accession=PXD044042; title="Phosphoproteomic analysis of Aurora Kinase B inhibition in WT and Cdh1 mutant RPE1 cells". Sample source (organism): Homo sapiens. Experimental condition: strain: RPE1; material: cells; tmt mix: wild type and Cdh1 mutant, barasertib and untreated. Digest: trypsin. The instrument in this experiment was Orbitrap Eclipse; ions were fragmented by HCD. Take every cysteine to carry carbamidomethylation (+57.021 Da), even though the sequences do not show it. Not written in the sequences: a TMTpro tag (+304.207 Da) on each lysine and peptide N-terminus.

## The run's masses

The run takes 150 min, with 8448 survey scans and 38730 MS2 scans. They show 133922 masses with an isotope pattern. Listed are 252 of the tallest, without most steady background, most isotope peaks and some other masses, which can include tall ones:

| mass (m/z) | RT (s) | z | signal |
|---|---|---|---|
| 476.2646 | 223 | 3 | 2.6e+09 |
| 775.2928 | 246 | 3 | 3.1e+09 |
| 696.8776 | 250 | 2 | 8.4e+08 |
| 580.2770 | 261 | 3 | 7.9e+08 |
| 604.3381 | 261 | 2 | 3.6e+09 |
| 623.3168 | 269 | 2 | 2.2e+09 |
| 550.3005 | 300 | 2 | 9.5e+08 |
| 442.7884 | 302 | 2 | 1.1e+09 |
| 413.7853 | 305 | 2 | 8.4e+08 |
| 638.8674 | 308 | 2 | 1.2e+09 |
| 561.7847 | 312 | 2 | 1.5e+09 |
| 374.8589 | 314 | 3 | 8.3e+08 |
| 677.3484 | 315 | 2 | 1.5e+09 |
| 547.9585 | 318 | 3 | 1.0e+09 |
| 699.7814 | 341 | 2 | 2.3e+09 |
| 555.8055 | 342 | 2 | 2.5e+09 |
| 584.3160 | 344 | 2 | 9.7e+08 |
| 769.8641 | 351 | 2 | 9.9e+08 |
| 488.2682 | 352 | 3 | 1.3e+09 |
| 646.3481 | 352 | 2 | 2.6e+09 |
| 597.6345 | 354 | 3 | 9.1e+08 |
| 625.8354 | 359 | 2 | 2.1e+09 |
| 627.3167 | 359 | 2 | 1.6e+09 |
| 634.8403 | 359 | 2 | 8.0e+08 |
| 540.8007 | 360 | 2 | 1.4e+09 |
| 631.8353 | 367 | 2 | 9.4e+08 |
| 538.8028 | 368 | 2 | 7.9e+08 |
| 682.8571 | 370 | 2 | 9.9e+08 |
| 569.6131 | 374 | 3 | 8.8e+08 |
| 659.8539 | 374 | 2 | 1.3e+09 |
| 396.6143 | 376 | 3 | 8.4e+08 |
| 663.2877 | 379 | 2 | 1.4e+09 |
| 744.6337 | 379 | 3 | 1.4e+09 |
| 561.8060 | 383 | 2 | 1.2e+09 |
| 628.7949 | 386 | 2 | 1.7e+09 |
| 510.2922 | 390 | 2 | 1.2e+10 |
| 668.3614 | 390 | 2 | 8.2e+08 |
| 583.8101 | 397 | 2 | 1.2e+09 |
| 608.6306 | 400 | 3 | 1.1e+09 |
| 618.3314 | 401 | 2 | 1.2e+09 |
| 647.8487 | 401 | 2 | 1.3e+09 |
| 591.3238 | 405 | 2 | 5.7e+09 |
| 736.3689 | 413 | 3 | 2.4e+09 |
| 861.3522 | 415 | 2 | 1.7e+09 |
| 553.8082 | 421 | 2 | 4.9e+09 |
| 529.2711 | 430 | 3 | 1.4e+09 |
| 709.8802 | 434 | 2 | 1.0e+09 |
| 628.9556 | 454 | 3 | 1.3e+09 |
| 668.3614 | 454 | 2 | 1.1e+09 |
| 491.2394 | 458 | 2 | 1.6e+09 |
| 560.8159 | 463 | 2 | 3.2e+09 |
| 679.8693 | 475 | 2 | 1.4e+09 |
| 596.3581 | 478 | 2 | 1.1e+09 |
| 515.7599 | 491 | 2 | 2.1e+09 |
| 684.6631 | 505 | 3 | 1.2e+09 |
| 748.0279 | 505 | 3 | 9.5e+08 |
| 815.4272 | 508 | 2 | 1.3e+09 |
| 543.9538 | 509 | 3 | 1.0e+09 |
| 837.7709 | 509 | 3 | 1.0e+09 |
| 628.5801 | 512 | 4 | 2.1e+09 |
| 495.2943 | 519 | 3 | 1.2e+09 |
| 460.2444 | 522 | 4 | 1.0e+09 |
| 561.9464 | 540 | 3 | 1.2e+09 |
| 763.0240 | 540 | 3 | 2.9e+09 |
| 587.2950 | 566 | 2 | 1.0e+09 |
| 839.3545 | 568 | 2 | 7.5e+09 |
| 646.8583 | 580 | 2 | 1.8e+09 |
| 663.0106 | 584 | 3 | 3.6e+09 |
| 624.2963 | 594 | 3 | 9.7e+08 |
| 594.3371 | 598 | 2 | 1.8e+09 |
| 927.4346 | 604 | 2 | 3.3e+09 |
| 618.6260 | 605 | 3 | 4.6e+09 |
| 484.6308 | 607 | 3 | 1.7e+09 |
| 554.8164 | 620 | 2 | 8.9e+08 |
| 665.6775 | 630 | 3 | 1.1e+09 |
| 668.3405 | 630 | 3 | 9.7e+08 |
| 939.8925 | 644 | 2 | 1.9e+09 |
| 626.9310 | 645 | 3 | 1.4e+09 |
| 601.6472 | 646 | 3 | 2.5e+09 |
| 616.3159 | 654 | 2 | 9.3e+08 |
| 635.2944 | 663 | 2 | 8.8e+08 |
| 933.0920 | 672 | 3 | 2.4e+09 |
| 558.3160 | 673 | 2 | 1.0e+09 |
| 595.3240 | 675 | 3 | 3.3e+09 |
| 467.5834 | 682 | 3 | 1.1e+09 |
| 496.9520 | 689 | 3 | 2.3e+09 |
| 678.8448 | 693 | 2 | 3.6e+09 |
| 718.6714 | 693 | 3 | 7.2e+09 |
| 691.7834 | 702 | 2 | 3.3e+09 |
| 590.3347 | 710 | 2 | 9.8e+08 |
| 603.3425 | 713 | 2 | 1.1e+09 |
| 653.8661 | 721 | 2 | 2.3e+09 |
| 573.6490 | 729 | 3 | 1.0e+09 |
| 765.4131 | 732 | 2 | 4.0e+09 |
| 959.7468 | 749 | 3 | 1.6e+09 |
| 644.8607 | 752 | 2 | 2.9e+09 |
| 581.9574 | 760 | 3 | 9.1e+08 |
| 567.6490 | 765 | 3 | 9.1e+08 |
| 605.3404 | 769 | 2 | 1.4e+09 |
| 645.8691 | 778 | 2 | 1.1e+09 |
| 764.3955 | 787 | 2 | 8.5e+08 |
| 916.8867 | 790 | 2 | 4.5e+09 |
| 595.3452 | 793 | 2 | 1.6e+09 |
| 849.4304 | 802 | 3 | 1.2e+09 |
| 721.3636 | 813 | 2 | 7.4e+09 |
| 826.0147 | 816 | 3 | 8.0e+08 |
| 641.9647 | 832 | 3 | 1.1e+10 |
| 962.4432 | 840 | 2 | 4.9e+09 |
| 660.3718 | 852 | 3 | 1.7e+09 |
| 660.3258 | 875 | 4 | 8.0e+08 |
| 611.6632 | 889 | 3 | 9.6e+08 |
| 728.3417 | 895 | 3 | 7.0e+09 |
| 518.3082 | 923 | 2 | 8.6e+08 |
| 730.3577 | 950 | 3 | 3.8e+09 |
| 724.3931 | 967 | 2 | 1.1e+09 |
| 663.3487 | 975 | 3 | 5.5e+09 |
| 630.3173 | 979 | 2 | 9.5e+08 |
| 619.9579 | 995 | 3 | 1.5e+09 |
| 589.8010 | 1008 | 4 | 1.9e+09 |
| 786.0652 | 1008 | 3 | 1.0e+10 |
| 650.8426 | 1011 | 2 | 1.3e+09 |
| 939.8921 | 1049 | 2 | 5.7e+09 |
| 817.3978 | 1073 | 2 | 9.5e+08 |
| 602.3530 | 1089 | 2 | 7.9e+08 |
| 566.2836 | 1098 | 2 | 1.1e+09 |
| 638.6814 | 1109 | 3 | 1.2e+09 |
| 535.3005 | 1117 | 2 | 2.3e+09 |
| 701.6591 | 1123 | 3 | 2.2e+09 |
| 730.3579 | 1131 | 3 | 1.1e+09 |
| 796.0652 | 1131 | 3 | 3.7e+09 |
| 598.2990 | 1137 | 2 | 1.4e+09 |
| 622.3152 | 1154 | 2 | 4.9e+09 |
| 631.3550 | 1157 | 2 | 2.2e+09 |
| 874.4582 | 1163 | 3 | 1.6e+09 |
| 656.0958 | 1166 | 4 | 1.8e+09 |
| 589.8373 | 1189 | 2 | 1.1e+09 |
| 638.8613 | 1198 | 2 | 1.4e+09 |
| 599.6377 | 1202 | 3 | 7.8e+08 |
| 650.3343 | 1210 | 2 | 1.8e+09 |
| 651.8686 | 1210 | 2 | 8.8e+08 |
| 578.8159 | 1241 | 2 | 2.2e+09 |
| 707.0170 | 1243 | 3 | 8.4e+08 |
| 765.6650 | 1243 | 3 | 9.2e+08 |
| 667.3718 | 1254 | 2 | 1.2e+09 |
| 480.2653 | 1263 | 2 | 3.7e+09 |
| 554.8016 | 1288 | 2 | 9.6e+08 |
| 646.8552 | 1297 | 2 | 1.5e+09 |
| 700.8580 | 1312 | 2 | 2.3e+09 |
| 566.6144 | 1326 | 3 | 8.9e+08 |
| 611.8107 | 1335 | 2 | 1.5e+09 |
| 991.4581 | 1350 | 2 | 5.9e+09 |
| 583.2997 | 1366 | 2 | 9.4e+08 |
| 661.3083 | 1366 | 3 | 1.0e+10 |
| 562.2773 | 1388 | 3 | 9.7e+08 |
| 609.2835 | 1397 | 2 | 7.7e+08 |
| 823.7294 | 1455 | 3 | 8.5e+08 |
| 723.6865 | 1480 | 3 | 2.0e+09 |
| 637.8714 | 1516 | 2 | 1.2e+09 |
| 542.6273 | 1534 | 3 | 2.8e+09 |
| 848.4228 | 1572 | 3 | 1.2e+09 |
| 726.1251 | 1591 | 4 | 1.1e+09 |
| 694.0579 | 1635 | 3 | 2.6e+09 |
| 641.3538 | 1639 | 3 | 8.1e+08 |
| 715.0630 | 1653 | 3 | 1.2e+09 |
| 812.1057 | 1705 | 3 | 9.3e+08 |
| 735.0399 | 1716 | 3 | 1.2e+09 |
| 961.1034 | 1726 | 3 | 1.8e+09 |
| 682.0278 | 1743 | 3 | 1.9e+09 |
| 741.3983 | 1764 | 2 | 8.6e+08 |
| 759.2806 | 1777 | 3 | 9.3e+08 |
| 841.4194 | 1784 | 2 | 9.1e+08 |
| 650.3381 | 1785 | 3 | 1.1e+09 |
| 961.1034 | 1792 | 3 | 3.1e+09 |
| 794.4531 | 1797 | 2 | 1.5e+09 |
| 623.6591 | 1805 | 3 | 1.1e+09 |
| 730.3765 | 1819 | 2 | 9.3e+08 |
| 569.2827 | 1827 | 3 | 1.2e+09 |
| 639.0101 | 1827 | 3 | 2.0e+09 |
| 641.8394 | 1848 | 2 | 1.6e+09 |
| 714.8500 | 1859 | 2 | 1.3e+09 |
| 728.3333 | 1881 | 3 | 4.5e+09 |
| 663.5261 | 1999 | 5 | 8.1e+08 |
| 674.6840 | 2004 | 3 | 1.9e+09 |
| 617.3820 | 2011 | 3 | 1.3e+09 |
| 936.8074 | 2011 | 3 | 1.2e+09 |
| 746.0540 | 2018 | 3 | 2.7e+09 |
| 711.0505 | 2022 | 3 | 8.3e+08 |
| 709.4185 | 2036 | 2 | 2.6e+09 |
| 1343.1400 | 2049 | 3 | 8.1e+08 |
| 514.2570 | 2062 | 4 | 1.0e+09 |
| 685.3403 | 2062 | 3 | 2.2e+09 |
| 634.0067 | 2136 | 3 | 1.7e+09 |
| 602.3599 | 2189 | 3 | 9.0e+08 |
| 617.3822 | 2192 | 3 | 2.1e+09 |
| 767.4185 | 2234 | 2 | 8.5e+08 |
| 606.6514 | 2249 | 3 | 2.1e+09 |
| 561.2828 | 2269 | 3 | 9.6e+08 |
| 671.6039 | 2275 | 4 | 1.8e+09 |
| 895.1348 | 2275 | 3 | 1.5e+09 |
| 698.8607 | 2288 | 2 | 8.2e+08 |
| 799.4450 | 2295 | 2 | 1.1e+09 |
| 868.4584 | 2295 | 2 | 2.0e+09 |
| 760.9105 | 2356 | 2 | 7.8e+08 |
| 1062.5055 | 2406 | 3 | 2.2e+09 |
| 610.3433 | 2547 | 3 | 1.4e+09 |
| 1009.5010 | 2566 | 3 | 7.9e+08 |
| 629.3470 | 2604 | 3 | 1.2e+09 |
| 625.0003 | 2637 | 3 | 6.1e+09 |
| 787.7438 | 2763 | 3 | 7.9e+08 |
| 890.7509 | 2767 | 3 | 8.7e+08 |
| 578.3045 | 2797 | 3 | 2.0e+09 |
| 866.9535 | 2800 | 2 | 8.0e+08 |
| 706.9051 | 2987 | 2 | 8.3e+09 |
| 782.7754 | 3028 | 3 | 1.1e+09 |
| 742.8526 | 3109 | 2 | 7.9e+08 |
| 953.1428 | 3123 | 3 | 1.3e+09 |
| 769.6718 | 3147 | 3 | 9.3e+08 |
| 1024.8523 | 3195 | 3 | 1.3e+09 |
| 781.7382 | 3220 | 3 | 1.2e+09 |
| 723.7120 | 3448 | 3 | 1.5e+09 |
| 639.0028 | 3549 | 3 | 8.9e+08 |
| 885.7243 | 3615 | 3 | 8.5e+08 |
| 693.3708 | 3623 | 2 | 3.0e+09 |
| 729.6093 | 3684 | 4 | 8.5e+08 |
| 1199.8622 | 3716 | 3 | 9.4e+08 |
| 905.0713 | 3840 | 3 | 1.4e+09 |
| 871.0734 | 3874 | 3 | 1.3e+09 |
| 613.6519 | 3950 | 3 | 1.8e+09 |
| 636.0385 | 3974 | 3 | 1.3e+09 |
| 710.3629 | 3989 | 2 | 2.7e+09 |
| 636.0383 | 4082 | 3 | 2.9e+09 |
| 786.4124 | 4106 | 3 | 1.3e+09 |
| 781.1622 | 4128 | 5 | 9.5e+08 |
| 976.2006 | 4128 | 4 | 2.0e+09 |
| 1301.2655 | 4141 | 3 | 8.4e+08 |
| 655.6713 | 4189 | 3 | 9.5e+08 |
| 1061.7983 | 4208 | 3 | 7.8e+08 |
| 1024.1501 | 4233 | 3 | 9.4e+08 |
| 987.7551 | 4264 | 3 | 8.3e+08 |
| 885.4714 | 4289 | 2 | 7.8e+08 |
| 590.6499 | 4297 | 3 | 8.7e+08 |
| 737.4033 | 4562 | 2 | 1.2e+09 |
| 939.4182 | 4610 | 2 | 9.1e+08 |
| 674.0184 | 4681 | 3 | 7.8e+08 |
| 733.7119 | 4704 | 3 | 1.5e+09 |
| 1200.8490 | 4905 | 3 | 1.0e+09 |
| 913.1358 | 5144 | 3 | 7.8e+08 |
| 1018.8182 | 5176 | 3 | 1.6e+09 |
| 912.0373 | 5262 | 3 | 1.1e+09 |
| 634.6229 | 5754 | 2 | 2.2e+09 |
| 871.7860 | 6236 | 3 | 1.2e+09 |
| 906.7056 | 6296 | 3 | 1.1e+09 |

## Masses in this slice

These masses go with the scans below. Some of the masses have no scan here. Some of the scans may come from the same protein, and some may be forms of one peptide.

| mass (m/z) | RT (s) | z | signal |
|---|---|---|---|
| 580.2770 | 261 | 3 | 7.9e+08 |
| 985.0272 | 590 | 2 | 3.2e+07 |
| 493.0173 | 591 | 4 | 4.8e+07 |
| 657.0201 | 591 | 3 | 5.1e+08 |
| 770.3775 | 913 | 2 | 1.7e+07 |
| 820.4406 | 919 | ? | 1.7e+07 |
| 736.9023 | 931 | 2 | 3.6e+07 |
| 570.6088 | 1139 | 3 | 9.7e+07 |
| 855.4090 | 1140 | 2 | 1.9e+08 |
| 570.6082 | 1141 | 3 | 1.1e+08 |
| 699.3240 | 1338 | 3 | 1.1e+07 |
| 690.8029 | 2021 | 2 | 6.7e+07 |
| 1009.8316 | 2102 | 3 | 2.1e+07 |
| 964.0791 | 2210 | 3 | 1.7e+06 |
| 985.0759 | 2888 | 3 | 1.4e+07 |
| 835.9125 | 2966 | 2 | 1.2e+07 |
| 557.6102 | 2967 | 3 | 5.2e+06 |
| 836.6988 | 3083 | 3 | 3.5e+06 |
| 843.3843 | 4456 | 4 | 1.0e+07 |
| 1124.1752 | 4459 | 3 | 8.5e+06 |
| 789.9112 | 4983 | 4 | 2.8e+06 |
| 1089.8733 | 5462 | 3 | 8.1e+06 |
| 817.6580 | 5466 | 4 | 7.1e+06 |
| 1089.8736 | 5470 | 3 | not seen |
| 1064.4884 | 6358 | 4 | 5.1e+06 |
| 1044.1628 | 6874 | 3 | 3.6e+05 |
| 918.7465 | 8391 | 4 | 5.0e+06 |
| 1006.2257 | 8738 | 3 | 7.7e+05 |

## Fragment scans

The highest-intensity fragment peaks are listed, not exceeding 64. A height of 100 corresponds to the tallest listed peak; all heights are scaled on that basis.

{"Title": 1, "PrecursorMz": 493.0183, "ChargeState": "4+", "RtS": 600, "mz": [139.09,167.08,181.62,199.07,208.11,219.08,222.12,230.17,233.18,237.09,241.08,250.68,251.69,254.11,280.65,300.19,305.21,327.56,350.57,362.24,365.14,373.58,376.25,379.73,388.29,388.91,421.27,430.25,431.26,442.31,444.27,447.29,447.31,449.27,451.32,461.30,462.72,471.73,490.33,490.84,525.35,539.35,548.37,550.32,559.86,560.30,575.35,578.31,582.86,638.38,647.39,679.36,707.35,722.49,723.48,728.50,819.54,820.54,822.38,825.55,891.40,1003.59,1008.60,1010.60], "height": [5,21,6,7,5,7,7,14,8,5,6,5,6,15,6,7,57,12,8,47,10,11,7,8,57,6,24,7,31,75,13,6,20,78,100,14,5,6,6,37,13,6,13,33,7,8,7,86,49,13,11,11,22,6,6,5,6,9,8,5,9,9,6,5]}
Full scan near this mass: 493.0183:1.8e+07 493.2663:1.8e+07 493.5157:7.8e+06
Ranking: {"GSEEDS[Phospho]PKK": "99%"}
Protein: 17S U2 SnRNP complex component HTATSF1 (HTATSF1, O43719)
Peak identities: tag ion at 305.21, y3+++ at 327.56, b1 at 362.24, a2 at 421.27, b2-H2O at 431.26, y2++ at 442.31, b2 at 449.27, y1 at 451.32, y3++ at 490.84, y4-H3PO4++ at 525.35, a3 at 550.32, b3-H2O at 560.30, b3 at 578.31, y5-H3PO4++ at 582.86, y6-H3PO4++ at 647.39, a4 at 679.36, b4 at 707.35, b5 at 822.38, b6-H3PO4 at 891.40

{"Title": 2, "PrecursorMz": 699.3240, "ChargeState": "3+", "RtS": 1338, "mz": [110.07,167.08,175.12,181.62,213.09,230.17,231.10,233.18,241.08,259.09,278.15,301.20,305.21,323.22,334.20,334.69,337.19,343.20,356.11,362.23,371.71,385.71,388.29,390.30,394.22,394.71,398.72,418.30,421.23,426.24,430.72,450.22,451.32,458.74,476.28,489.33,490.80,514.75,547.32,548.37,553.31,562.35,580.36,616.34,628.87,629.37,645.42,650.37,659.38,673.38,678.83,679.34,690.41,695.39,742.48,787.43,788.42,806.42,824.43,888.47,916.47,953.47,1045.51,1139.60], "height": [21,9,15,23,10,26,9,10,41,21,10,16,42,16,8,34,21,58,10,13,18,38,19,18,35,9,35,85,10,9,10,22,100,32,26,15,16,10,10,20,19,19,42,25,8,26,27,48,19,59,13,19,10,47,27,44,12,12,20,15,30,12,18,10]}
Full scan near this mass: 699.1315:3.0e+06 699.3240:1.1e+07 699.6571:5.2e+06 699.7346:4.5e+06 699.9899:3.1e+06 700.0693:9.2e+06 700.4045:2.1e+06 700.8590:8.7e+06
Ranking: {"LAS[Phospho]DNEEEEDEK": "99%"}
Protein: E3 ubiquitin-protein ligase HERC2 (HERC2, O95714)
Peak identities: tag ion at 305.21, a1 at 390.30, b1 at 418.30, y1 at 451.32, b2 at 489.33, y2-H2O at 562.35, y2 at 580.36, b4-H3PO4 at 673.38, y3 at 695.39, b5-H3PO4 at 787.43, y4-H2O at 806.42, y4 at 824.43, b6-H3PO4 at 916.47, y5 at 953.47, b7-H3PO4 at 1045.51

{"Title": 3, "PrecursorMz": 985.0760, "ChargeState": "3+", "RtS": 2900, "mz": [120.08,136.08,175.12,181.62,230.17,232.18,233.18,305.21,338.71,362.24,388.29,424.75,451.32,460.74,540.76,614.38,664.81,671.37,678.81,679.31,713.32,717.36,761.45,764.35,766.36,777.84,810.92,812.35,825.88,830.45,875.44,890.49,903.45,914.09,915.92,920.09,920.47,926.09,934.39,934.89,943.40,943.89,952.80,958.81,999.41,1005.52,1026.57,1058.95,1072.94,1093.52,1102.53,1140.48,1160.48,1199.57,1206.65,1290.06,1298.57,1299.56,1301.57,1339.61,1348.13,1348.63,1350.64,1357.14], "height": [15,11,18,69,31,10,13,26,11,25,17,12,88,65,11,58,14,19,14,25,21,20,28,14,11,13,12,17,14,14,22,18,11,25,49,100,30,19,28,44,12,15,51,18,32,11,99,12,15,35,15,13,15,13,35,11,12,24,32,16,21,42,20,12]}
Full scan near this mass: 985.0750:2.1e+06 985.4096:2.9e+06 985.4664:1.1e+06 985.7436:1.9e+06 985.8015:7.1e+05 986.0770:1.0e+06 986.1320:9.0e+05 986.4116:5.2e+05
Ranking: {"TNREDCFES[Phospho]ES[Phospho]EDEFYK": "99%"}
Protein: G-protein coupled receptor-associated sorting protein 2 (GPRASP2, Q96D09)
Peak identities: imm F at 120.08, imm Y at 136.08, tag ion at 305.21, b3++ at 338.71, y1 at 451.32, b5++ at 460.74, b6++ at 540.76, y2 at 614.38, b8++ at 678.81, b9-H3PO4++ at 713.32, y3 at 761.45, b10-H3PO4++ at 777.84, y4 at 890.49, b5-NH3 at 903.45, b5 at 920.47, y5 at 1005.52, y7 at 1301.57

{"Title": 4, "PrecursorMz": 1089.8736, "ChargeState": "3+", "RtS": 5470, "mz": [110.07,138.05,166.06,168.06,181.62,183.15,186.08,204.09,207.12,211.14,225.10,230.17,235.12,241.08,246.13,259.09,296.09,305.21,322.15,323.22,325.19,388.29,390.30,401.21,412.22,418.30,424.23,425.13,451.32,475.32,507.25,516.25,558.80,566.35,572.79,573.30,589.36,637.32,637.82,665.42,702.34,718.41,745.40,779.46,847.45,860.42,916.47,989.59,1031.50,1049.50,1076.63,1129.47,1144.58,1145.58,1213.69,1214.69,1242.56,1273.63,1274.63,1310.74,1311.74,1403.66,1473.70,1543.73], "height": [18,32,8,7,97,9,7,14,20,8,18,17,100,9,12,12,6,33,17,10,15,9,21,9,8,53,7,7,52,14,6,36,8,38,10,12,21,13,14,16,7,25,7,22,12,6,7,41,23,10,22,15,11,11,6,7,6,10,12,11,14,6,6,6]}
Ranking: {"IGNEES[Phospho]DLEEACILPHSPINVDK": "99%"}
Protein: E3 ubiquitin-protein ligase HERC2 (HERC2, O95714) (or a close relative)
Peak identities: imm H at 110.07, tag ion at 305.21, int(PHS) at 322.15, int(PIN) at 325.19, a1 at 390.30, int(SPIN) at 412.22, b1 at 418.30, y1 at 451.32, b2 at 475.32, y2 at 566.35, b3 at 589.36, y3 at 665.42, b4 at 718.41, y4 at 779.46, b5 at 847.45, b6-H3PO4 at 916.47, y6 at 989.59, b7-H3PO4 at 1031.50, y7 at 1076.63, b7 at 1129.47, b8-H3PO4 at 1144.58, b8-H3PO4 M+1 at 1145.58, y8 at 1213.69, y8 M+1 at 1214.69, b8 at 1242.56, b9-H3PO4 at 1273.63, b9-H3PO4 M+1 at 1274.63, y9 at 1310.74, y9 M+1 at 1311.74, b11-H3PO4 at 1473.70

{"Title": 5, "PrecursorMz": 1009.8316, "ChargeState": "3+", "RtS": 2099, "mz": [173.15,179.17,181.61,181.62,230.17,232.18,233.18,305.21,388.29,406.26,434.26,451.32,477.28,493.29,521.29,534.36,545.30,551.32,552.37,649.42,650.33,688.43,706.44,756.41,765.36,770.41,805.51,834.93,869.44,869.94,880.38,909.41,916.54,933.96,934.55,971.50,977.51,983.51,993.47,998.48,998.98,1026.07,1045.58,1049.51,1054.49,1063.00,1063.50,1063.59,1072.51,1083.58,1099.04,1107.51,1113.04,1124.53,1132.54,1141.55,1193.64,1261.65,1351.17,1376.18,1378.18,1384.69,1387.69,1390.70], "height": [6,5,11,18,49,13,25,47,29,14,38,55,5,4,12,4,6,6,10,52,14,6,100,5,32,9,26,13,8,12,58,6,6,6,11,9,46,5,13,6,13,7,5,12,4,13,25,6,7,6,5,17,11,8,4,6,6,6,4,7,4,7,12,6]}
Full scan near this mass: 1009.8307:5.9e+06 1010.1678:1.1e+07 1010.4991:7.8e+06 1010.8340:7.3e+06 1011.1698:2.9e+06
Ranking: {"ESEDDLNKES[Phospho]EEEVGPTK": "99%"}
Protein: 17S U2 SnRNP complex component HTATSF1 (HTATSF1, O43719)
Peak identities: tag ion at 305.21, a1 at 406.26, b1 at 434.26, y1 at 451.32, a2 at 493.29, b2 at 521.29, y2-H2O at 534.36, y2 at 552.37, y3 at 649.42, b3 at 650.33, y4-H2O at 688.43, y4 at 706.44, b4 at 765.36, b8++ at 770.41, y5 at 805.51, b9++ at 834.93, b10-H3PO4++ at 869.44, b10-H3PO4++ M+1 at 869.94, b5 at 880.38, y6-H2O at 916.54, b11-H3PO4++ at 933.96, y6 at 934.55, b6 at 993.47, b12-H3PO4++ at 998.48, b12-H3PO4++ M+1 at 998.98, y7-H2O at 1045.58, b13-H3PO4++ at 1063.00, b13-H3PO4++ M+1 at 1063.50, y7 at 1063.59, b7 at 1107.51, y9-H3PO4 at 1261.65, y10-H3PO4 at 1390.70

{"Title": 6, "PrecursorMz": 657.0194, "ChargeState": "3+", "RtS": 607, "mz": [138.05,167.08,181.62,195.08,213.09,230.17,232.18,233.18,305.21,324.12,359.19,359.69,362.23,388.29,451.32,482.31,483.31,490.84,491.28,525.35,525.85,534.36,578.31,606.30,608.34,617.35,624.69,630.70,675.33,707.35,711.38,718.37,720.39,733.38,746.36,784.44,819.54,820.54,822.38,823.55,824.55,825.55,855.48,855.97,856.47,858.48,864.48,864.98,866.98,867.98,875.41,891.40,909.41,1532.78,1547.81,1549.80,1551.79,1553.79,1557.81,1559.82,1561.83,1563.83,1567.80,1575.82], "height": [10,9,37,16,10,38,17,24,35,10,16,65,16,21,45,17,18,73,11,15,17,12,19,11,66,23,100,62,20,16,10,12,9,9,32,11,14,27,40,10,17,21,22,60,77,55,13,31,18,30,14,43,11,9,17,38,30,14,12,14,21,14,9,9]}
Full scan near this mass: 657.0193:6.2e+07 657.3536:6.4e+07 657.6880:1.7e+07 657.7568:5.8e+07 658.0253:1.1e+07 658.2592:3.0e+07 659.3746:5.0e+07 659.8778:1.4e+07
Same neutral mass as scan 1, at another charge and at about the same time. Shared peaks include that scan's b1, b3, b4, b5, y1 and y3++.
Ranking: {"GSEEDS[Phospho]PKK": "99%"}
Protein: 17S U2 SnRNP complex component HTATSF1 (HTATSF1, O43719)
Peak identities: tag ion at 305.21, b1 at 362.23, y1 at 451.32, y3++ at 490.84, y4-H3PO4++ at 525.35, y4-H3PO4++ M+1 at 525.85, b3 at 578.31, b4 at 707.35, b5 at 822.38, b6-H3PO4 at 891.40

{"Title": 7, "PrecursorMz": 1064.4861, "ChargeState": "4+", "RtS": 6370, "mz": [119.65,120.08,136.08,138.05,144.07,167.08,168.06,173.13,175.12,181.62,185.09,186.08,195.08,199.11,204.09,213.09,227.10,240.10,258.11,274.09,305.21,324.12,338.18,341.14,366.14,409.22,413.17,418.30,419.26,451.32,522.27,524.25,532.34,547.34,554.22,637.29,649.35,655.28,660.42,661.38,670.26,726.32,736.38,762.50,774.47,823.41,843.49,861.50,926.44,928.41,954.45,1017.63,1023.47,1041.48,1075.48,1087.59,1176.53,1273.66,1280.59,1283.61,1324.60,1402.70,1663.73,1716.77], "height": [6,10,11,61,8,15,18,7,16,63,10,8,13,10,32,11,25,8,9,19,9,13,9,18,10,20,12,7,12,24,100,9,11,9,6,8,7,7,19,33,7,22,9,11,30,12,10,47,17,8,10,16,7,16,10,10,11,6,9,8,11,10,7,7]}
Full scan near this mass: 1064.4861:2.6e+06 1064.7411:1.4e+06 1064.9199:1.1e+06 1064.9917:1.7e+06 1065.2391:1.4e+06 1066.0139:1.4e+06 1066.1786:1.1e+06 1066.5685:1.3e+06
Ranking: {"NLELSPEGEEQES[Phospho]LLQ[Deamidated]PDQPSPEFTFQYDPSYR": "25%", "NLELSPEGEEQESLLQPDQPS[Phospho]PEFTFQYDPSYR picked at isotope +1": "20%", "NLELSPEGEEQ[Deamidated]ES[Phospho]LLQPDQPSPEFTFQYDPSYR": "20%", "NLELSPEGEEQES[Phospho]LLQPDQ[Deamidated]PSPEFTFQYDPSYR": "20%"}
Protein: G-protein coupled receptor-associated sorting protein 2 (GPRASP2, Q96D09), if the peptide is right
Peak identities (best match): imm F at 120.08, imm Y at 136.08, y1 at 175.12, tag ion at 305.21, y2 at 338.18, int(PDQ) at 341.14, int(PEGE) at 413.17, b1 at 419.26, y4 at 522.27, int(FTFQ) at 524.25, b2 at 532.34, int(FQYD) at 554.22, y5 at 637.29, b3 at 661.38, int(PEGEEQ) at 670.26, b4 at 774.47, b5-H2O at 843.49, b5 at 861.50, y7 at 928.41, y8 at 1075.48, b7 at 1087.59, y9 at 1176.53, b9 at 1273.66, b10 at 1402.70

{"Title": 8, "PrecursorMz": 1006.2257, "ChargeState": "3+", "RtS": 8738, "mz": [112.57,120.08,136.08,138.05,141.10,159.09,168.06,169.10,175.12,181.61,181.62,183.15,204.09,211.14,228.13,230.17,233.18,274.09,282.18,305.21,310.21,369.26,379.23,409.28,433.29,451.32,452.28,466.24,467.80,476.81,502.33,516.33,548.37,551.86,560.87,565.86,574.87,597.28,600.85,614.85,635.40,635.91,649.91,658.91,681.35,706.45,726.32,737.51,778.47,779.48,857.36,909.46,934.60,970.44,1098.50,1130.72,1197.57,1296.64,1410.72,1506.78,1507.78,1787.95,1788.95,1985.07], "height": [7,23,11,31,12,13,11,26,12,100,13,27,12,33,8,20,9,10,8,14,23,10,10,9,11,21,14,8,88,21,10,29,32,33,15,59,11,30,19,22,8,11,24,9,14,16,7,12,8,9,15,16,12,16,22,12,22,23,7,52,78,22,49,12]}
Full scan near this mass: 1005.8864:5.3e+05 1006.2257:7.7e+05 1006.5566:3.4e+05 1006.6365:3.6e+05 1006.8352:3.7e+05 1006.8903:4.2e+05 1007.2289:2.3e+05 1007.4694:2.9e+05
Ranking: {"KQS[Phospho]PVPALPIVVQLMEMGFSR picked at isotope +1": "90%"}
Protein: E3 ubiquitin-protein ligase HERC2 (HERC2, O95714)
Peak identities: imm F at 120.08, int(PA-CO) at 141.10, int(PA) at 169.10, y1 at 175.12, int(LP-CO) at 183.15, int(LP) at 211.14, int(VQ) at 228.13, int(PAL) at 282.18, tag ion at 305.21, int(PIV) at 310.21, b1++ at 369.26, int(PALP) at 379.23, int(PIVV) at 409.28, b2++ at 433.29, y4 at 466.24, b3-H3PO4++ at 467.80, b4-H3PO4++ at 516.33, b5-H3PO4++ at 565.86, y5 at 597.28, b5++ at 614.85, b7-H3PO4++ at 649.91, b8-H3PO4++ at 706.45, y6 at 726.32, b1 at 737.51, y7 at 857.36, b3-H3PO4 at 934.60, y8 at 970.44, y9 at 1098.50, b5-H3PO4 at 1130.72, y10 at 1197.57, y11 at 1296.64, y13 at 1506.78, y13 M+1 at 1507.78, y16 at 1787.95, y16 M+1 at 1788.95

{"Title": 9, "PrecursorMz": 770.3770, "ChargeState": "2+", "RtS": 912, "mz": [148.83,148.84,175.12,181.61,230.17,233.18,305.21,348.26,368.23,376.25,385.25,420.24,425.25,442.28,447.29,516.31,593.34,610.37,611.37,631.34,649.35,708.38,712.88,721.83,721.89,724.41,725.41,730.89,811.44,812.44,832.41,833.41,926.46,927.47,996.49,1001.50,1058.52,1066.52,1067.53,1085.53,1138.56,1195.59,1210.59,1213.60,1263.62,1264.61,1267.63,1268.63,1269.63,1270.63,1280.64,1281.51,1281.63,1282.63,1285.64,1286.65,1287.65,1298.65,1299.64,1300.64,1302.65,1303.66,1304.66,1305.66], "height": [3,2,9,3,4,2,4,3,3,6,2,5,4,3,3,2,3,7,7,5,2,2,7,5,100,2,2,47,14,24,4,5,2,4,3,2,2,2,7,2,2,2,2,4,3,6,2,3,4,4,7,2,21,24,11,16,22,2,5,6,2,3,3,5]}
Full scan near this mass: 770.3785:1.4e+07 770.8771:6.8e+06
Ranking: {"AAS[Phospho]DSNPAGPLR": "99%"}
Protein: Methyltransferase-like protein 22 (METTL22, Q9BUU2)
Peak identities: y1 at 175.12, tag ion at 305.21, a1 at 348.26, y3-NH3 at 368.23, b1 at 376.25, y3 at 385.25, y4-NH3 at 425.25, y4 at 442.28, b2 at 447.29, b3-H3PO4 at 516.31, y6-NH3 at 593.34, y6 at 610.37, b4-H3PO4 at 631.34, y7 at 724.41, y8 at 811.44, b6-H3PO4 at 832.41, y9 at 926.46, y11-H3PO4 at 1066.52

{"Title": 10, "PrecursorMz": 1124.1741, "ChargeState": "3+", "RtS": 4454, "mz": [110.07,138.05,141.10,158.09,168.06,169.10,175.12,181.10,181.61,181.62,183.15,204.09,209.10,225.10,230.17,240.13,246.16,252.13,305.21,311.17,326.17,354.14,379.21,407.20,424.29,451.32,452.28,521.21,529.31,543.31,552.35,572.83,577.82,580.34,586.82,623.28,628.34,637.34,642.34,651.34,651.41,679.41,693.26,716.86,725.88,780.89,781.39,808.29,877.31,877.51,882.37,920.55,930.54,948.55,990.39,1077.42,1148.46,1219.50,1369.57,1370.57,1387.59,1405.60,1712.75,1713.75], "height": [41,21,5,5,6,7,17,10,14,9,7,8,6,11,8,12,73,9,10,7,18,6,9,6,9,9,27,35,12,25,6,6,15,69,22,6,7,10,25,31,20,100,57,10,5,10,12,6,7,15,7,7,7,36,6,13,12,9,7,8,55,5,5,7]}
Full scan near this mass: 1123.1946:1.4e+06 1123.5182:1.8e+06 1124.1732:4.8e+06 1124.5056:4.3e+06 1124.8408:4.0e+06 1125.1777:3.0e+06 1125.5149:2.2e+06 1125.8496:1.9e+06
Ranking: {"FQVPTAHSEMQPLDPAAASIS[Phospho]DGDCDAR": "95%"}
Protein: Protein FAM219A (FAM219A, Q8IW50)
Peak identities: imm H at 110.07, int(PA-CO) at 141.10, y1-NH3 at 158.09, int(PA) at 169.10, y1 at 175.12, y3++ at 181.10, int(AH) at 209.10, int(HS) at 225.10, int(PAA) at 240.13, y2 at 246.16, tag ion at 305.21, int(PAAA) at 311.17, int(PLD) at 326.17, int(HSE) at 354.14, int(PTAH) at 407.20, a1 at 424.29, b1 at 452.28, y4 at 521.21, b7++ at 543.31, a2 at 552.35, b8-H2O++ at 577.82, b2 at 580.34, b8++ at 586.82, int(PTAHSE) at 623.28, b9-H2O++ at 642.34, b9++ at 651.34, a3 at 651.41, b3 at 679.41, y6 at 693.26, b10++ at 716.86, b11++ at 780.89, b11++ M+1 at 781.39, y7 at 808.29, y8-H3PO4 at 877.31, b5 at 877.51, a6 at 920.55, b6-H2O at 930.54, b6 at 948.55, y9-H3PO4 at 990.39, y10-H3PO4 at 1077.42, y11-H3PO4 at 1148.46, y12-H3PO4 at 1219.50, y14-H3PO4 at 1387.59, y17-H3PO4 at 1712.75, y17-H3PO4 M+1 at 1713.75

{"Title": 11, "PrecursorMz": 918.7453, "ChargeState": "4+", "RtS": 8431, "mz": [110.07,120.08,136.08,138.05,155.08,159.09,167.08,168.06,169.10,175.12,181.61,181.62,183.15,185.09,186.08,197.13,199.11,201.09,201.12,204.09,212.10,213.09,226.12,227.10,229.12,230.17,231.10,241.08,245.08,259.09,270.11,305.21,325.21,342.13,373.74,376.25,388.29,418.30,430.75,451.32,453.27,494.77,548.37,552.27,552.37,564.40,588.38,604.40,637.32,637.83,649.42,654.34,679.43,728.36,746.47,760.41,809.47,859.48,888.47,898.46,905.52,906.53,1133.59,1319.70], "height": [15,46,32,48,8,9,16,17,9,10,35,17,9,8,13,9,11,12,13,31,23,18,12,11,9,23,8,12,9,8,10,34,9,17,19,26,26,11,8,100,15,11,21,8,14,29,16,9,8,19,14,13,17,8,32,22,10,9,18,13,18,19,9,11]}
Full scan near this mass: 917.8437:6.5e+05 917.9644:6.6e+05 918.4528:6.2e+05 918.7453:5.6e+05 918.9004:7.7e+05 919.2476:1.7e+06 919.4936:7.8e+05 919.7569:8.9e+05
Ranking: not identified

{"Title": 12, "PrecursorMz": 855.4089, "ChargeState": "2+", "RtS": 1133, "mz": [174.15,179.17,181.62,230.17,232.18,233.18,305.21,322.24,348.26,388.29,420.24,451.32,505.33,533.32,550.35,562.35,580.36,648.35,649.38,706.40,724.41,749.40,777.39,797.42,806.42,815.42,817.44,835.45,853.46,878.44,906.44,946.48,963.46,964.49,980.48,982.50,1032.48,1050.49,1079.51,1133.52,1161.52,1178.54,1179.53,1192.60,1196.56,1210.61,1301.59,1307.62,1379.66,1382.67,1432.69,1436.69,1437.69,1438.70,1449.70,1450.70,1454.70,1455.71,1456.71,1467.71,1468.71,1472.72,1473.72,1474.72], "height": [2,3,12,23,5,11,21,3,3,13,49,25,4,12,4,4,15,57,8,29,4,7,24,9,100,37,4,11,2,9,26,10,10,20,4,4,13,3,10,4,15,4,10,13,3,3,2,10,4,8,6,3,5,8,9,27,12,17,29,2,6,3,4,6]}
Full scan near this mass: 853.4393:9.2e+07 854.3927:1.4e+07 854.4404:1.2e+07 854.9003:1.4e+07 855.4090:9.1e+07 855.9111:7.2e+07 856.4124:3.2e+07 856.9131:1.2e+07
Ranking: {"DLDEEGS[Phospho]EK": "99%"}
Protein: 17S U2 SnRNP complex component HTATSF1 (HTATSF1, O43719)
Peak identities: tag ion at 305.21, b1 at 420.24, y1 at 451.32, a2 at 505.33, b2 at 533.32, y2-H2O at 562.35, y2 at 580.36, b3 at 648.35, y3-H3PO4 at 649.38, y4-H3PO4 at 706.40, a4 at 749.40, b4 at 777.39, prec-H3PO4++ at 806.42, y5-H3PO4 at 835.45, a5 at 878.44, b5 at 906.44, b6 at 963.46, y6-H3PO4 at 964.49, b7-H3PO4 at 1032.48, y7-H3PO4 at 1079.51, b8-H3PO4 at 1161.52, y8-H3PO4 at 1192.60

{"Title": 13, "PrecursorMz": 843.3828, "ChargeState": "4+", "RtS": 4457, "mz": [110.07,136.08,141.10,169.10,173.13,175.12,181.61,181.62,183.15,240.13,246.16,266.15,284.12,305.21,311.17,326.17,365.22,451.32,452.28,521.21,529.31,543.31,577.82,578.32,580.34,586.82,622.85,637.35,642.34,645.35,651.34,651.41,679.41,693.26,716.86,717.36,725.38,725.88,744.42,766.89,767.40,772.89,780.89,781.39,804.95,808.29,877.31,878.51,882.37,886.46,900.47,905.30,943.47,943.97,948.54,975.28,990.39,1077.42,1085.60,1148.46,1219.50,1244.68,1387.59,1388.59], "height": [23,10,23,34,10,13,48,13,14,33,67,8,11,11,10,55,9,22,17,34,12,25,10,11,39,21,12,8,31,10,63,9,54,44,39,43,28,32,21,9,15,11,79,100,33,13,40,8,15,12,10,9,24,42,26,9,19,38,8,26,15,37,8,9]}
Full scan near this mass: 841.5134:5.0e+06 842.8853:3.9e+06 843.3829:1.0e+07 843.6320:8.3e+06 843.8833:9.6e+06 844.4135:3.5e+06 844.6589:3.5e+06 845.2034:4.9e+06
The same neutral mass as scan 10, at another charge and at about the same time. Recurring here: that scan's b9++, b10++, b11++, y1, y2, y4, y6 and y7.
Ranking: {"FQVPTAHSEMQPLDPAAASIS[Phospho]DGDCDAR": "99%"}
Protein: Protein FAM219A (FAM219A, Q8IW50)
Peak identities: imm H at 110.07, int(PA-CO) at 141.10, int(PA) at 169.10, y1 at 175.12, int(PAA) at 240.13, y2 at 246.16, int(DPA) at 284.12, tag ion at 305.21, int(PAAA) at 311.17, int(PLD) at 326.17, b1 at 452.28, y4 at 521.21, b7++ at 543.31, b8-H2O++ at 577.82, b8-H2O++ M+1 at 578.32, b2 at 580.34, b8++ at 586.82, b9-H2O++ at 642.34, b9++ at 651.34, a3 at 651.41, b3 at 679.41, y6 at 693.26, b10++ at 716.86, b10++ M+1 at 717.36, b11++ at 780.89, b11++ M+1 at 781.39, y7 at 808.29, y8-H3PO4 at 877.31, b14++ at 943.47, b14++ M+1 at 943.97, b6 at 948.54, y8 at 975.28, y9-H3PO4 at 990.39, y10-H3PO4 at 1077.42, b7 at 1085.60, y11-H3PO4 at 1148.46, y12-H3PO4 at 1219.50, y14-H3PO4 at 1387.59, y14-H3PO4 M+1 at 1388.59

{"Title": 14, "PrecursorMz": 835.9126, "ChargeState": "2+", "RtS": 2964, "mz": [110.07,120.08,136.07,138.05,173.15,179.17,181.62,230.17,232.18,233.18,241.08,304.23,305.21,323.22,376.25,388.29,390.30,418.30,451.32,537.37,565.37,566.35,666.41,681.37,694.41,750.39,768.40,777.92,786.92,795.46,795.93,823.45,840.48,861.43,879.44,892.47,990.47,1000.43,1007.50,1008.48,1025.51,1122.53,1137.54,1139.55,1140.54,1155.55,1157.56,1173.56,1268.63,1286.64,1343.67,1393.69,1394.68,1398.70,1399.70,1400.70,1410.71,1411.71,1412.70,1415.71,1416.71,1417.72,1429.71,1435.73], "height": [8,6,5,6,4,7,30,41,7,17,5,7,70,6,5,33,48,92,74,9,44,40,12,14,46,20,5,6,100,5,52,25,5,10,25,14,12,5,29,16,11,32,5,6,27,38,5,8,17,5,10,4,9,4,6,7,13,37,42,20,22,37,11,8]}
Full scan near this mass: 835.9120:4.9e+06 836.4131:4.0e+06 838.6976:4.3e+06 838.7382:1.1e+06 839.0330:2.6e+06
Ranking: {"LFEES[Phospho]DDK": "99%"}
Protein: 17S U2 SnRNP complex component HTATSF1 (HTATSF1, O43719)
Peak identities: imm F at 120.08, tag ion at 305.21, a1 at 390.30, b1 at 418.30, y1 at 451.32, a2 at 537.37, b2 at 565.37, y2 at 566.35, a3 at 666.41, y3 at 681.37, b3 at 694.41, y4-H3PO4 at 750.39, prec-H3PO4++ at 786.92, a4 at 795.46, b4 at 823.45, y5-H3PO4 at 879.44, b5-H3PO4 at 892.47, b6-H3PO4 at 1007.50, y6-H3PO4 at 1008.48, b7-H3PO4 at 1122.53, y7-H3PO4 at 1155.55

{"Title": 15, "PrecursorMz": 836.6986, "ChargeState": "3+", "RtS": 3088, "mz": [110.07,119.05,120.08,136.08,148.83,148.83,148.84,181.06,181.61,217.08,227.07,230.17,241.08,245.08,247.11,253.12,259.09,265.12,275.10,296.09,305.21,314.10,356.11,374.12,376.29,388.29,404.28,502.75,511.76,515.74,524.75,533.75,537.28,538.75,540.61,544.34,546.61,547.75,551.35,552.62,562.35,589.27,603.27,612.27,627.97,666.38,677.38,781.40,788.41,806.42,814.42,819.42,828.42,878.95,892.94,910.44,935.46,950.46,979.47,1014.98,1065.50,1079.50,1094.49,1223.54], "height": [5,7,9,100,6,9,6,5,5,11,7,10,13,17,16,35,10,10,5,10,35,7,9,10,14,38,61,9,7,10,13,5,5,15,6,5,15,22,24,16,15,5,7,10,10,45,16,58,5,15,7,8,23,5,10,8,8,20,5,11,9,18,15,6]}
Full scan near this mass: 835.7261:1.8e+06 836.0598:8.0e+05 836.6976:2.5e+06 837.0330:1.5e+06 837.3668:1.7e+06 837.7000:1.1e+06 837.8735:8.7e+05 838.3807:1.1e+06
Ranking: {"VFDDES[Phospho]DEKEDEEYA": "99%"}
Protein: 17S U2 SnRNP complex component HTATSF1 (HTATSF1, O43719)
Peak identities: imm F at 120.08, imm Y at 136.08, int(DE-CO) at 217.08, int(DE-H2O) at 227.07, int(EE-H2O) at 241.08, int(DE) at 245.08, y2 at 253.12, int(EE) at 259.09, tag ion at 305.21, int(EDE-H2O) at 356.11, int(EDE) at 374.12, a1 at 376.29, b1 at 404.28, int(EK-H2O) at 544.34, b2 at 551.35, int(EK) at 562.35, b3 at 666.38, int(DEK) at 677.38, b4 at 781.40, int(DEKE) at 806.42, b9-H3PO4++ at 828.42, b10-H3PO4++ at 892.94, b5 at 910.44, b11-H3PO4++ at 950.46, b6-H3PO4 at 979.47, b12-H3PO4++ at 1014.98, b13-H3PO4++ at 1079.50, b7-H3PO4 at 1094.49, b8-H3PO4 at 1223.54

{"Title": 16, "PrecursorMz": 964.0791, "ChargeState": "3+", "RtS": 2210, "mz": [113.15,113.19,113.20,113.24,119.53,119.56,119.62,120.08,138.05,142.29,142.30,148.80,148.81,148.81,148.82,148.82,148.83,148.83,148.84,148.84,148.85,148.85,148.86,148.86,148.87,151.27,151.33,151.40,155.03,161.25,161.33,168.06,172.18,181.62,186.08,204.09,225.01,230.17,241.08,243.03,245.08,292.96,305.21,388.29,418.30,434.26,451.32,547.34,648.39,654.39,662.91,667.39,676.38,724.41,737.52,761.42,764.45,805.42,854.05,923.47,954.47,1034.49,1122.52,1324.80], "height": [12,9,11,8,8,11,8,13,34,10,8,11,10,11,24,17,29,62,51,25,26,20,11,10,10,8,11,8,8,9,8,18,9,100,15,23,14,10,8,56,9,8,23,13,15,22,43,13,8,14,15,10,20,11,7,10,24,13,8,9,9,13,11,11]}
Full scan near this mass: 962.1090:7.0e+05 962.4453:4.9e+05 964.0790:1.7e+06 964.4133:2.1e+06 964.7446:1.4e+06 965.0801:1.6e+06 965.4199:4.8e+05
Ranking: {"ELEENDS[Phospho]ENSEFEDDGSEK": "60%", "ELEENDSENS[Phospho]EFEDDGSEK": "35%"}
Too few site-determining ions to place the modification firmly.
Protein: 17S U2 SnRNP complex component HTATSF1 (HTATSF1, O43719)
Peak identities (best match): imm F at 120.08, tag ion at 305.21, b1 at 434.26, y1 at 451.32, b2 at 547.34, a3 at 648.39, y3 at 667.39, b3 at 676.38, y4 at 724.41, b4 at 805.42, y6 at 954.47, b6 at 1034.49

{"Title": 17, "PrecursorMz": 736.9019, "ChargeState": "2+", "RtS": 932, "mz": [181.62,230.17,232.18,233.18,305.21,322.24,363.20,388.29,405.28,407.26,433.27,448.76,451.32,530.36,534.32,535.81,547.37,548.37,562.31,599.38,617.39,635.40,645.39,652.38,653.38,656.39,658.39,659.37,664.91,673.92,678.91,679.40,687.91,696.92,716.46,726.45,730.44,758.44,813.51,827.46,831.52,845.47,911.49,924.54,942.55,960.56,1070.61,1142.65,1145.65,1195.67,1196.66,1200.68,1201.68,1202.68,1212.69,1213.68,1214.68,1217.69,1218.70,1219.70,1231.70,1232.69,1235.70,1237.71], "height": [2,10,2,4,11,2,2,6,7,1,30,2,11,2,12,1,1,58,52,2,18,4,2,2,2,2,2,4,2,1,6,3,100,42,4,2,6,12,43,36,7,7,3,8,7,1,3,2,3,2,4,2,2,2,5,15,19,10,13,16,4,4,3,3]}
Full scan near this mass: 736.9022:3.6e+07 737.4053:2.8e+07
Ranking: {"QEPVS[Phospho]PK": "99%"}
Protein: Nuclear receptor coactivator 2 (NCOA2, Q15596)
Peak identities: tag ion at 305.21, a1 at 405.28, y5-H3PO4++ at 407.26, b1 at 433.27, y1 at 451.32, y2-H2O at 530.36, a2 at 534.32, y2 at 548.37, b2 at 562.31, y3-H3PO4 at 617.39, b3 at 659.37, prec-H3PO4++ at 687.91, y4-H3PO4 at 716.46, a4 at 730.44, b4 at 758.44, y5-H3PO4 at 813.51, b5-H3PO4 at 827.46, y5 at 911.49, y6-H3PO4 at 942.55

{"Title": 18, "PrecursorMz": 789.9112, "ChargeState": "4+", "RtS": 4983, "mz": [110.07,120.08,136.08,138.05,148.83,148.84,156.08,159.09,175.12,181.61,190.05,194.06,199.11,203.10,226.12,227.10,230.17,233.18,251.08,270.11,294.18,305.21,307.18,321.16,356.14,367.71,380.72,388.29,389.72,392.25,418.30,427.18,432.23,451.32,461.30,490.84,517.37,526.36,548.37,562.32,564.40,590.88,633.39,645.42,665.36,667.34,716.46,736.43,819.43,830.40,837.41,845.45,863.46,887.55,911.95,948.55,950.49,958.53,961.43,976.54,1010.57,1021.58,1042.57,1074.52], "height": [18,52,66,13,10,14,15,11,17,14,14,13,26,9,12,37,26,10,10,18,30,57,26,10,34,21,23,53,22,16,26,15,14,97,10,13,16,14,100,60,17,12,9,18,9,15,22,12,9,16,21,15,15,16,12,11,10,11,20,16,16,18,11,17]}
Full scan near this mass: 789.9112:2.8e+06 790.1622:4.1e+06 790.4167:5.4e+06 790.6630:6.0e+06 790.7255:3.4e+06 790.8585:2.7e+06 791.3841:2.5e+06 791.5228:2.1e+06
Ranking: {"STS[Phospho]PFGIPEEASEM[Oxidation]LEAKPK": "80%", "ST[Phospho]SPFGIPEEASEM[Oxidation]LEAKPK": "10%"}
Too few site-determining ions to place the modification firmly.
Protein: G-protein coupled receptor-associated sorting protein 2 (GPRASP2, Q96D09)
Peak identities (best match): imm F at 120.08, tag ion at 305.21, int(PEE) at 356.14, b1 at 392.25, int(PEEA) at 427.18, y1 at 451.32, y3++ at 490.84, y4++ at 526.36, y2 at 548.37, b3-H3PO4 at 562.32, y5++ at 590.88, int(EAK) at 633.39, b6-H3PO4 at 863.46, b6 at 961.43, b7-H3PO4 at 976.54, b7 at 1074.52

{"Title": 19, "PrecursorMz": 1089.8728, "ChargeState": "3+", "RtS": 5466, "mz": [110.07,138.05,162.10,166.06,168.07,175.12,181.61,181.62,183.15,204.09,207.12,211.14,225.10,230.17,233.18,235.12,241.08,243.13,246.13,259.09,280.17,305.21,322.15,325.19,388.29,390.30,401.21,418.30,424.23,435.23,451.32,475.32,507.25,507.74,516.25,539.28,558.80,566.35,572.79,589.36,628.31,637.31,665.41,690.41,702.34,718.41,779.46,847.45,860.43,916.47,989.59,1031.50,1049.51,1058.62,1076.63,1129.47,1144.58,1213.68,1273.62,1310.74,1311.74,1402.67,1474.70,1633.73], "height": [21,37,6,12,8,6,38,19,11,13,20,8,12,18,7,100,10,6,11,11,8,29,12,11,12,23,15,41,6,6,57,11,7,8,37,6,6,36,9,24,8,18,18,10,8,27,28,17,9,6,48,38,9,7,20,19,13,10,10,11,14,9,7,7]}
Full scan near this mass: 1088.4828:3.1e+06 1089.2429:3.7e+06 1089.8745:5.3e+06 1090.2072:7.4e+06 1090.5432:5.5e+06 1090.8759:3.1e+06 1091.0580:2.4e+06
The same precursor as scan 4 and at about the same time. The peaks in common include scan 4's y1, y2, y3, y4, y6, y7, y8 and y9.
Ranking: {"IGNEES[Phospho]DLEEACILPHSPINVDK": "99%"}
Protein: E3 ubiquitin-protein ligase HERC2 (HERC2, O95714) (or a close relative)
Peak identities: imm H at 110.07, int(LP-CO) at 183.15, int(PH-CO) at 207.12, int(LP) at 211.14, int(HS) at 225.10, int(PH) at 235.12, int(EE-H2O) at 241.08, int(LE) at 243.13, int(EE) at 259.09, tag ion at 305.21, int(PHS) at 322.15, int(PIN) at 325.19, a1 at 390.30, b1 at 418.30, int(LPHS) at 435.23, y1 at 451.32, b2 at 475.32, int(PINVD) at 539.28, y2 at 566.35, b3 at 589.36, y3 at 665.41, a4 at 690.41, b4 at 718.41, y4 at 779.46, b5 at 847.45, b6-H3PO4 at 916.47, y6 at 989.59, b7-H3PO4 at 1031.50, y7-H2O at 1058.62, y7 at 1076.63, b7 at 1129.47, b8-H3PO4 at 1144.58, y8 at 1213.68, b9-H3PO4 at 1273.62, y9 at 1310.74, y9 M+1 at 1311.74, b10-H3PO4 at 1402.67, b12-H3PO4 at 1633.73

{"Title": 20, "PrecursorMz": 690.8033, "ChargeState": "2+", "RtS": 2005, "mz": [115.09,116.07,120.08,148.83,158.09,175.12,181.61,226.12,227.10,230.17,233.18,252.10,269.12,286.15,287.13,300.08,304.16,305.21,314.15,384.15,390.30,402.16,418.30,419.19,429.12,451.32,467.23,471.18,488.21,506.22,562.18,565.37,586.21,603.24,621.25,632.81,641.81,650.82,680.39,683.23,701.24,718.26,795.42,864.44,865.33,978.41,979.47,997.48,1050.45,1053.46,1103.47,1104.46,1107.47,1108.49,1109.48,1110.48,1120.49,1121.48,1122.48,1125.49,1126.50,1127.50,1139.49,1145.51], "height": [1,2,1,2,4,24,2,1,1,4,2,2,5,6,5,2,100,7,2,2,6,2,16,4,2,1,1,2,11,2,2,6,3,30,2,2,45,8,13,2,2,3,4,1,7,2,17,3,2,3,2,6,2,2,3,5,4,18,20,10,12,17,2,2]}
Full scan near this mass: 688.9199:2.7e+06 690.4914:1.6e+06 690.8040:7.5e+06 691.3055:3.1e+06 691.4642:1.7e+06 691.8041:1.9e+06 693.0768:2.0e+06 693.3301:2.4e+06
Ranking: {"LFDDS[Phospho]DER": "99%"}
Protein: 17S U2 SnRNP complex component HTATSF1 (HTATSF1, O43719)
Peak identities: imm F at 120.08, y1-NH3 at 158.09, y1 at 175.12, y2-H2O at 286.15, y2-NH3 at 287.13, y2 at 304.16, tag ion at 305.21, a1 at 390.30, y3-NH3 at 402.16, b1 at 418.30, y3 at 419.19, y4-H3PO4 at 488.21, b2 at 565.37, y5-H3PO4 at 603.24, prec-H3PO4++ at 641.81, b3 at 680.39, y6-H3PO4 at 718.26, b4 at 795.42, b5-H3PO4 at 864.44, y7-H3PO4 at 865.33, b6-H3PO4 at 979.47

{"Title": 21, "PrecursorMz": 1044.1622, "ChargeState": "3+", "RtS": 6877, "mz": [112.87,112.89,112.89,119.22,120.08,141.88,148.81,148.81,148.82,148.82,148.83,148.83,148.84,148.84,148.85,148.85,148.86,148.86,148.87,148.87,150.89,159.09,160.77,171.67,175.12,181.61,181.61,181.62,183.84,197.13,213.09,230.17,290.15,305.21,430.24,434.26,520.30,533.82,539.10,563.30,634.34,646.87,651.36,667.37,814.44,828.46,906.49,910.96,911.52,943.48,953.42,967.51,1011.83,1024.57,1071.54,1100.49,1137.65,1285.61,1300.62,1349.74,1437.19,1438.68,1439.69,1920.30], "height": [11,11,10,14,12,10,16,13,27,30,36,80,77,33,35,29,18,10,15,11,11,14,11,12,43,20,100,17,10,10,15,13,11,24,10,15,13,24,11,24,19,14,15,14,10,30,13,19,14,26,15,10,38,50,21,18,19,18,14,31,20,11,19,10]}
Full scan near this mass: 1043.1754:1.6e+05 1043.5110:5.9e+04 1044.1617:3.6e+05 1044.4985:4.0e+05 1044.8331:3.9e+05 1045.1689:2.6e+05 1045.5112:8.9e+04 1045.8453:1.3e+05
Ranking: {"EEAKPES[Phospho]EEEAIFGSWFWDR": "90%"}
Protein: G-protein coupled receptor-associated sorting protein 2 (GPRASP2, Q96D09)
Peak identities: imm F at 120.08, imm W at 159.09, y1 at 175.12, y2 at 290.15, tag ion at 305.21, b1 at 434.26, b4++ at 533.82, b2 at 563.30, b3 at 634.34, b6++ at 646.87, y7 at 953.42, y8 at 1100.49

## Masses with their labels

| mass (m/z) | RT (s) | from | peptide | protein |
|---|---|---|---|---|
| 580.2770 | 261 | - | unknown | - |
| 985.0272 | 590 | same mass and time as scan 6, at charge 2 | GSEEDS[Phospho]PKK | HTATSF1 |
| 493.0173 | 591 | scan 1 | GSEEDS[Phospho]PKK | HTATSF1 |
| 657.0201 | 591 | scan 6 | GSEEDS[Phospho]PKK | HTATSF1 |
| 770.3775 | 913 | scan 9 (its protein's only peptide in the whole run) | AAS[Phospho]DSNPAGPLR | METTL22 (rests on one peptide) |
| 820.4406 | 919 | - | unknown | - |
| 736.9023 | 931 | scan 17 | QEPVS[Phospho]PK | NCOA2 |
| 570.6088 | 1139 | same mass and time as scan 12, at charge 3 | DLDEEGS[Phospho]EK | HTATSF1 |
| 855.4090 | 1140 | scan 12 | DLDEEGS[Phospho]EK | HTATSF1 |
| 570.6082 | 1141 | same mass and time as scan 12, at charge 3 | DLDEEGS[Phospho]EK | HTATSF1 |
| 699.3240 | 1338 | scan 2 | LAS[Phospho]DNEEEEDEK | HERC2 |
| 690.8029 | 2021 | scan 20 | LFDDS[Phospho]DER | HTATSF1 |
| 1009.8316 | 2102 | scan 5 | ESEDDLNKES[Phospho]EEEVGPTK | HTATSF1 |
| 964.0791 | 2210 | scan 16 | ELEENDS[Phospho]ENSEFEDDGSEK (site uncertain) | HTATSF1 |
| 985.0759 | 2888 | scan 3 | TNREDCFES[Phospho]ES[Phospho]EDEFYK | GPRASP2 |
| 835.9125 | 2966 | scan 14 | LFEES[Phospho]DDK | HTATSF1 |
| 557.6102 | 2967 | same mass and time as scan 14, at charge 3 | LFEES[Phospho]DDK | HTATSF1 |
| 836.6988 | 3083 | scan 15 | VFDDES[Phospho]DEKEDEEYA | HTATSF1 |
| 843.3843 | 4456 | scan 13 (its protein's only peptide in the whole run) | FQVPTAHSEMQPLDPAAASIS[Phospho]DGDCDAR | FAM219A (rests on one peptide) |
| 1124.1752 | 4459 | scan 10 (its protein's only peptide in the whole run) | FQVPTAHSEMQPLDPAAASIS[Phospho]DGDCDAR | FAM219A (rests on one peptide) |
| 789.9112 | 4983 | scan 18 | STS[Phospho]PFGIPEEASEM[Oxidation]LEAKPK (site uncertain) | GPRASP2 |
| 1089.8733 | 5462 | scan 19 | IGNEES[Phospho]DLEEACILPHSPINVDK | HERC2 (or a close relative) |
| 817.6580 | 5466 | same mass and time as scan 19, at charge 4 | IGNEES[Phospho]DLEEACILPHSPINVDK | HERC2 (or a close relative) |
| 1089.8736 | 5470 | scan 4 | IGNEES[Phospho]DLEEACILPHSPINVDK | HERC2 (or a close relative) |
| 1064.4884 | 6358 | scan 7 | NLELSPEGEEQES[Phospho]LLQ[Deamidated]PDQPSPEFTFQYDPSYR (only a guess) | GPRASP2, if the peptide is right |
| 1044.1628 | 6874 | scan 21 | EEAKPES[Phospho]EEEAIFGSWFWDR | GPRASP2 |
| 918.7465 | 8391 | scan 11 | unknown | - |
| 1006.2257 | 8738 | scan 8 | KQS[Phospho]PVPALPIVVQLMEMGFSR picked at isotope +1 | HERC2 |

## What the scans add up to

- Scans 1, 5, 6, 12, 14, 15, 16 and 20: 7 peptides of 17S U2 SnRNP complex component HTATSF1 (HTATSF1, O43719). These scans cover residues 493-501, 520-537, 573-581, 591-609, 637-651, 672-679 and 717-724 of its 755 residues.
- Scans 2, 4, 8 and 19: 3 peptides of E3 ubiquitin-protein ligase HERC2 (HERC2, O95714). These scans cover residues 1572-1594, 2452-2472 and 2926-2937 of its 4834 residues. 1 of the peptides could also come from a close relative.
- Scans 3, 18 and 21: 3 peptides of G-protein coupled receptor-associated sorting protein 2 (GPRASP2, Q96D09). These scans cover residues 320-336, 437-456 and 510-529 of its 838 residues. Scan 7 may belong here too.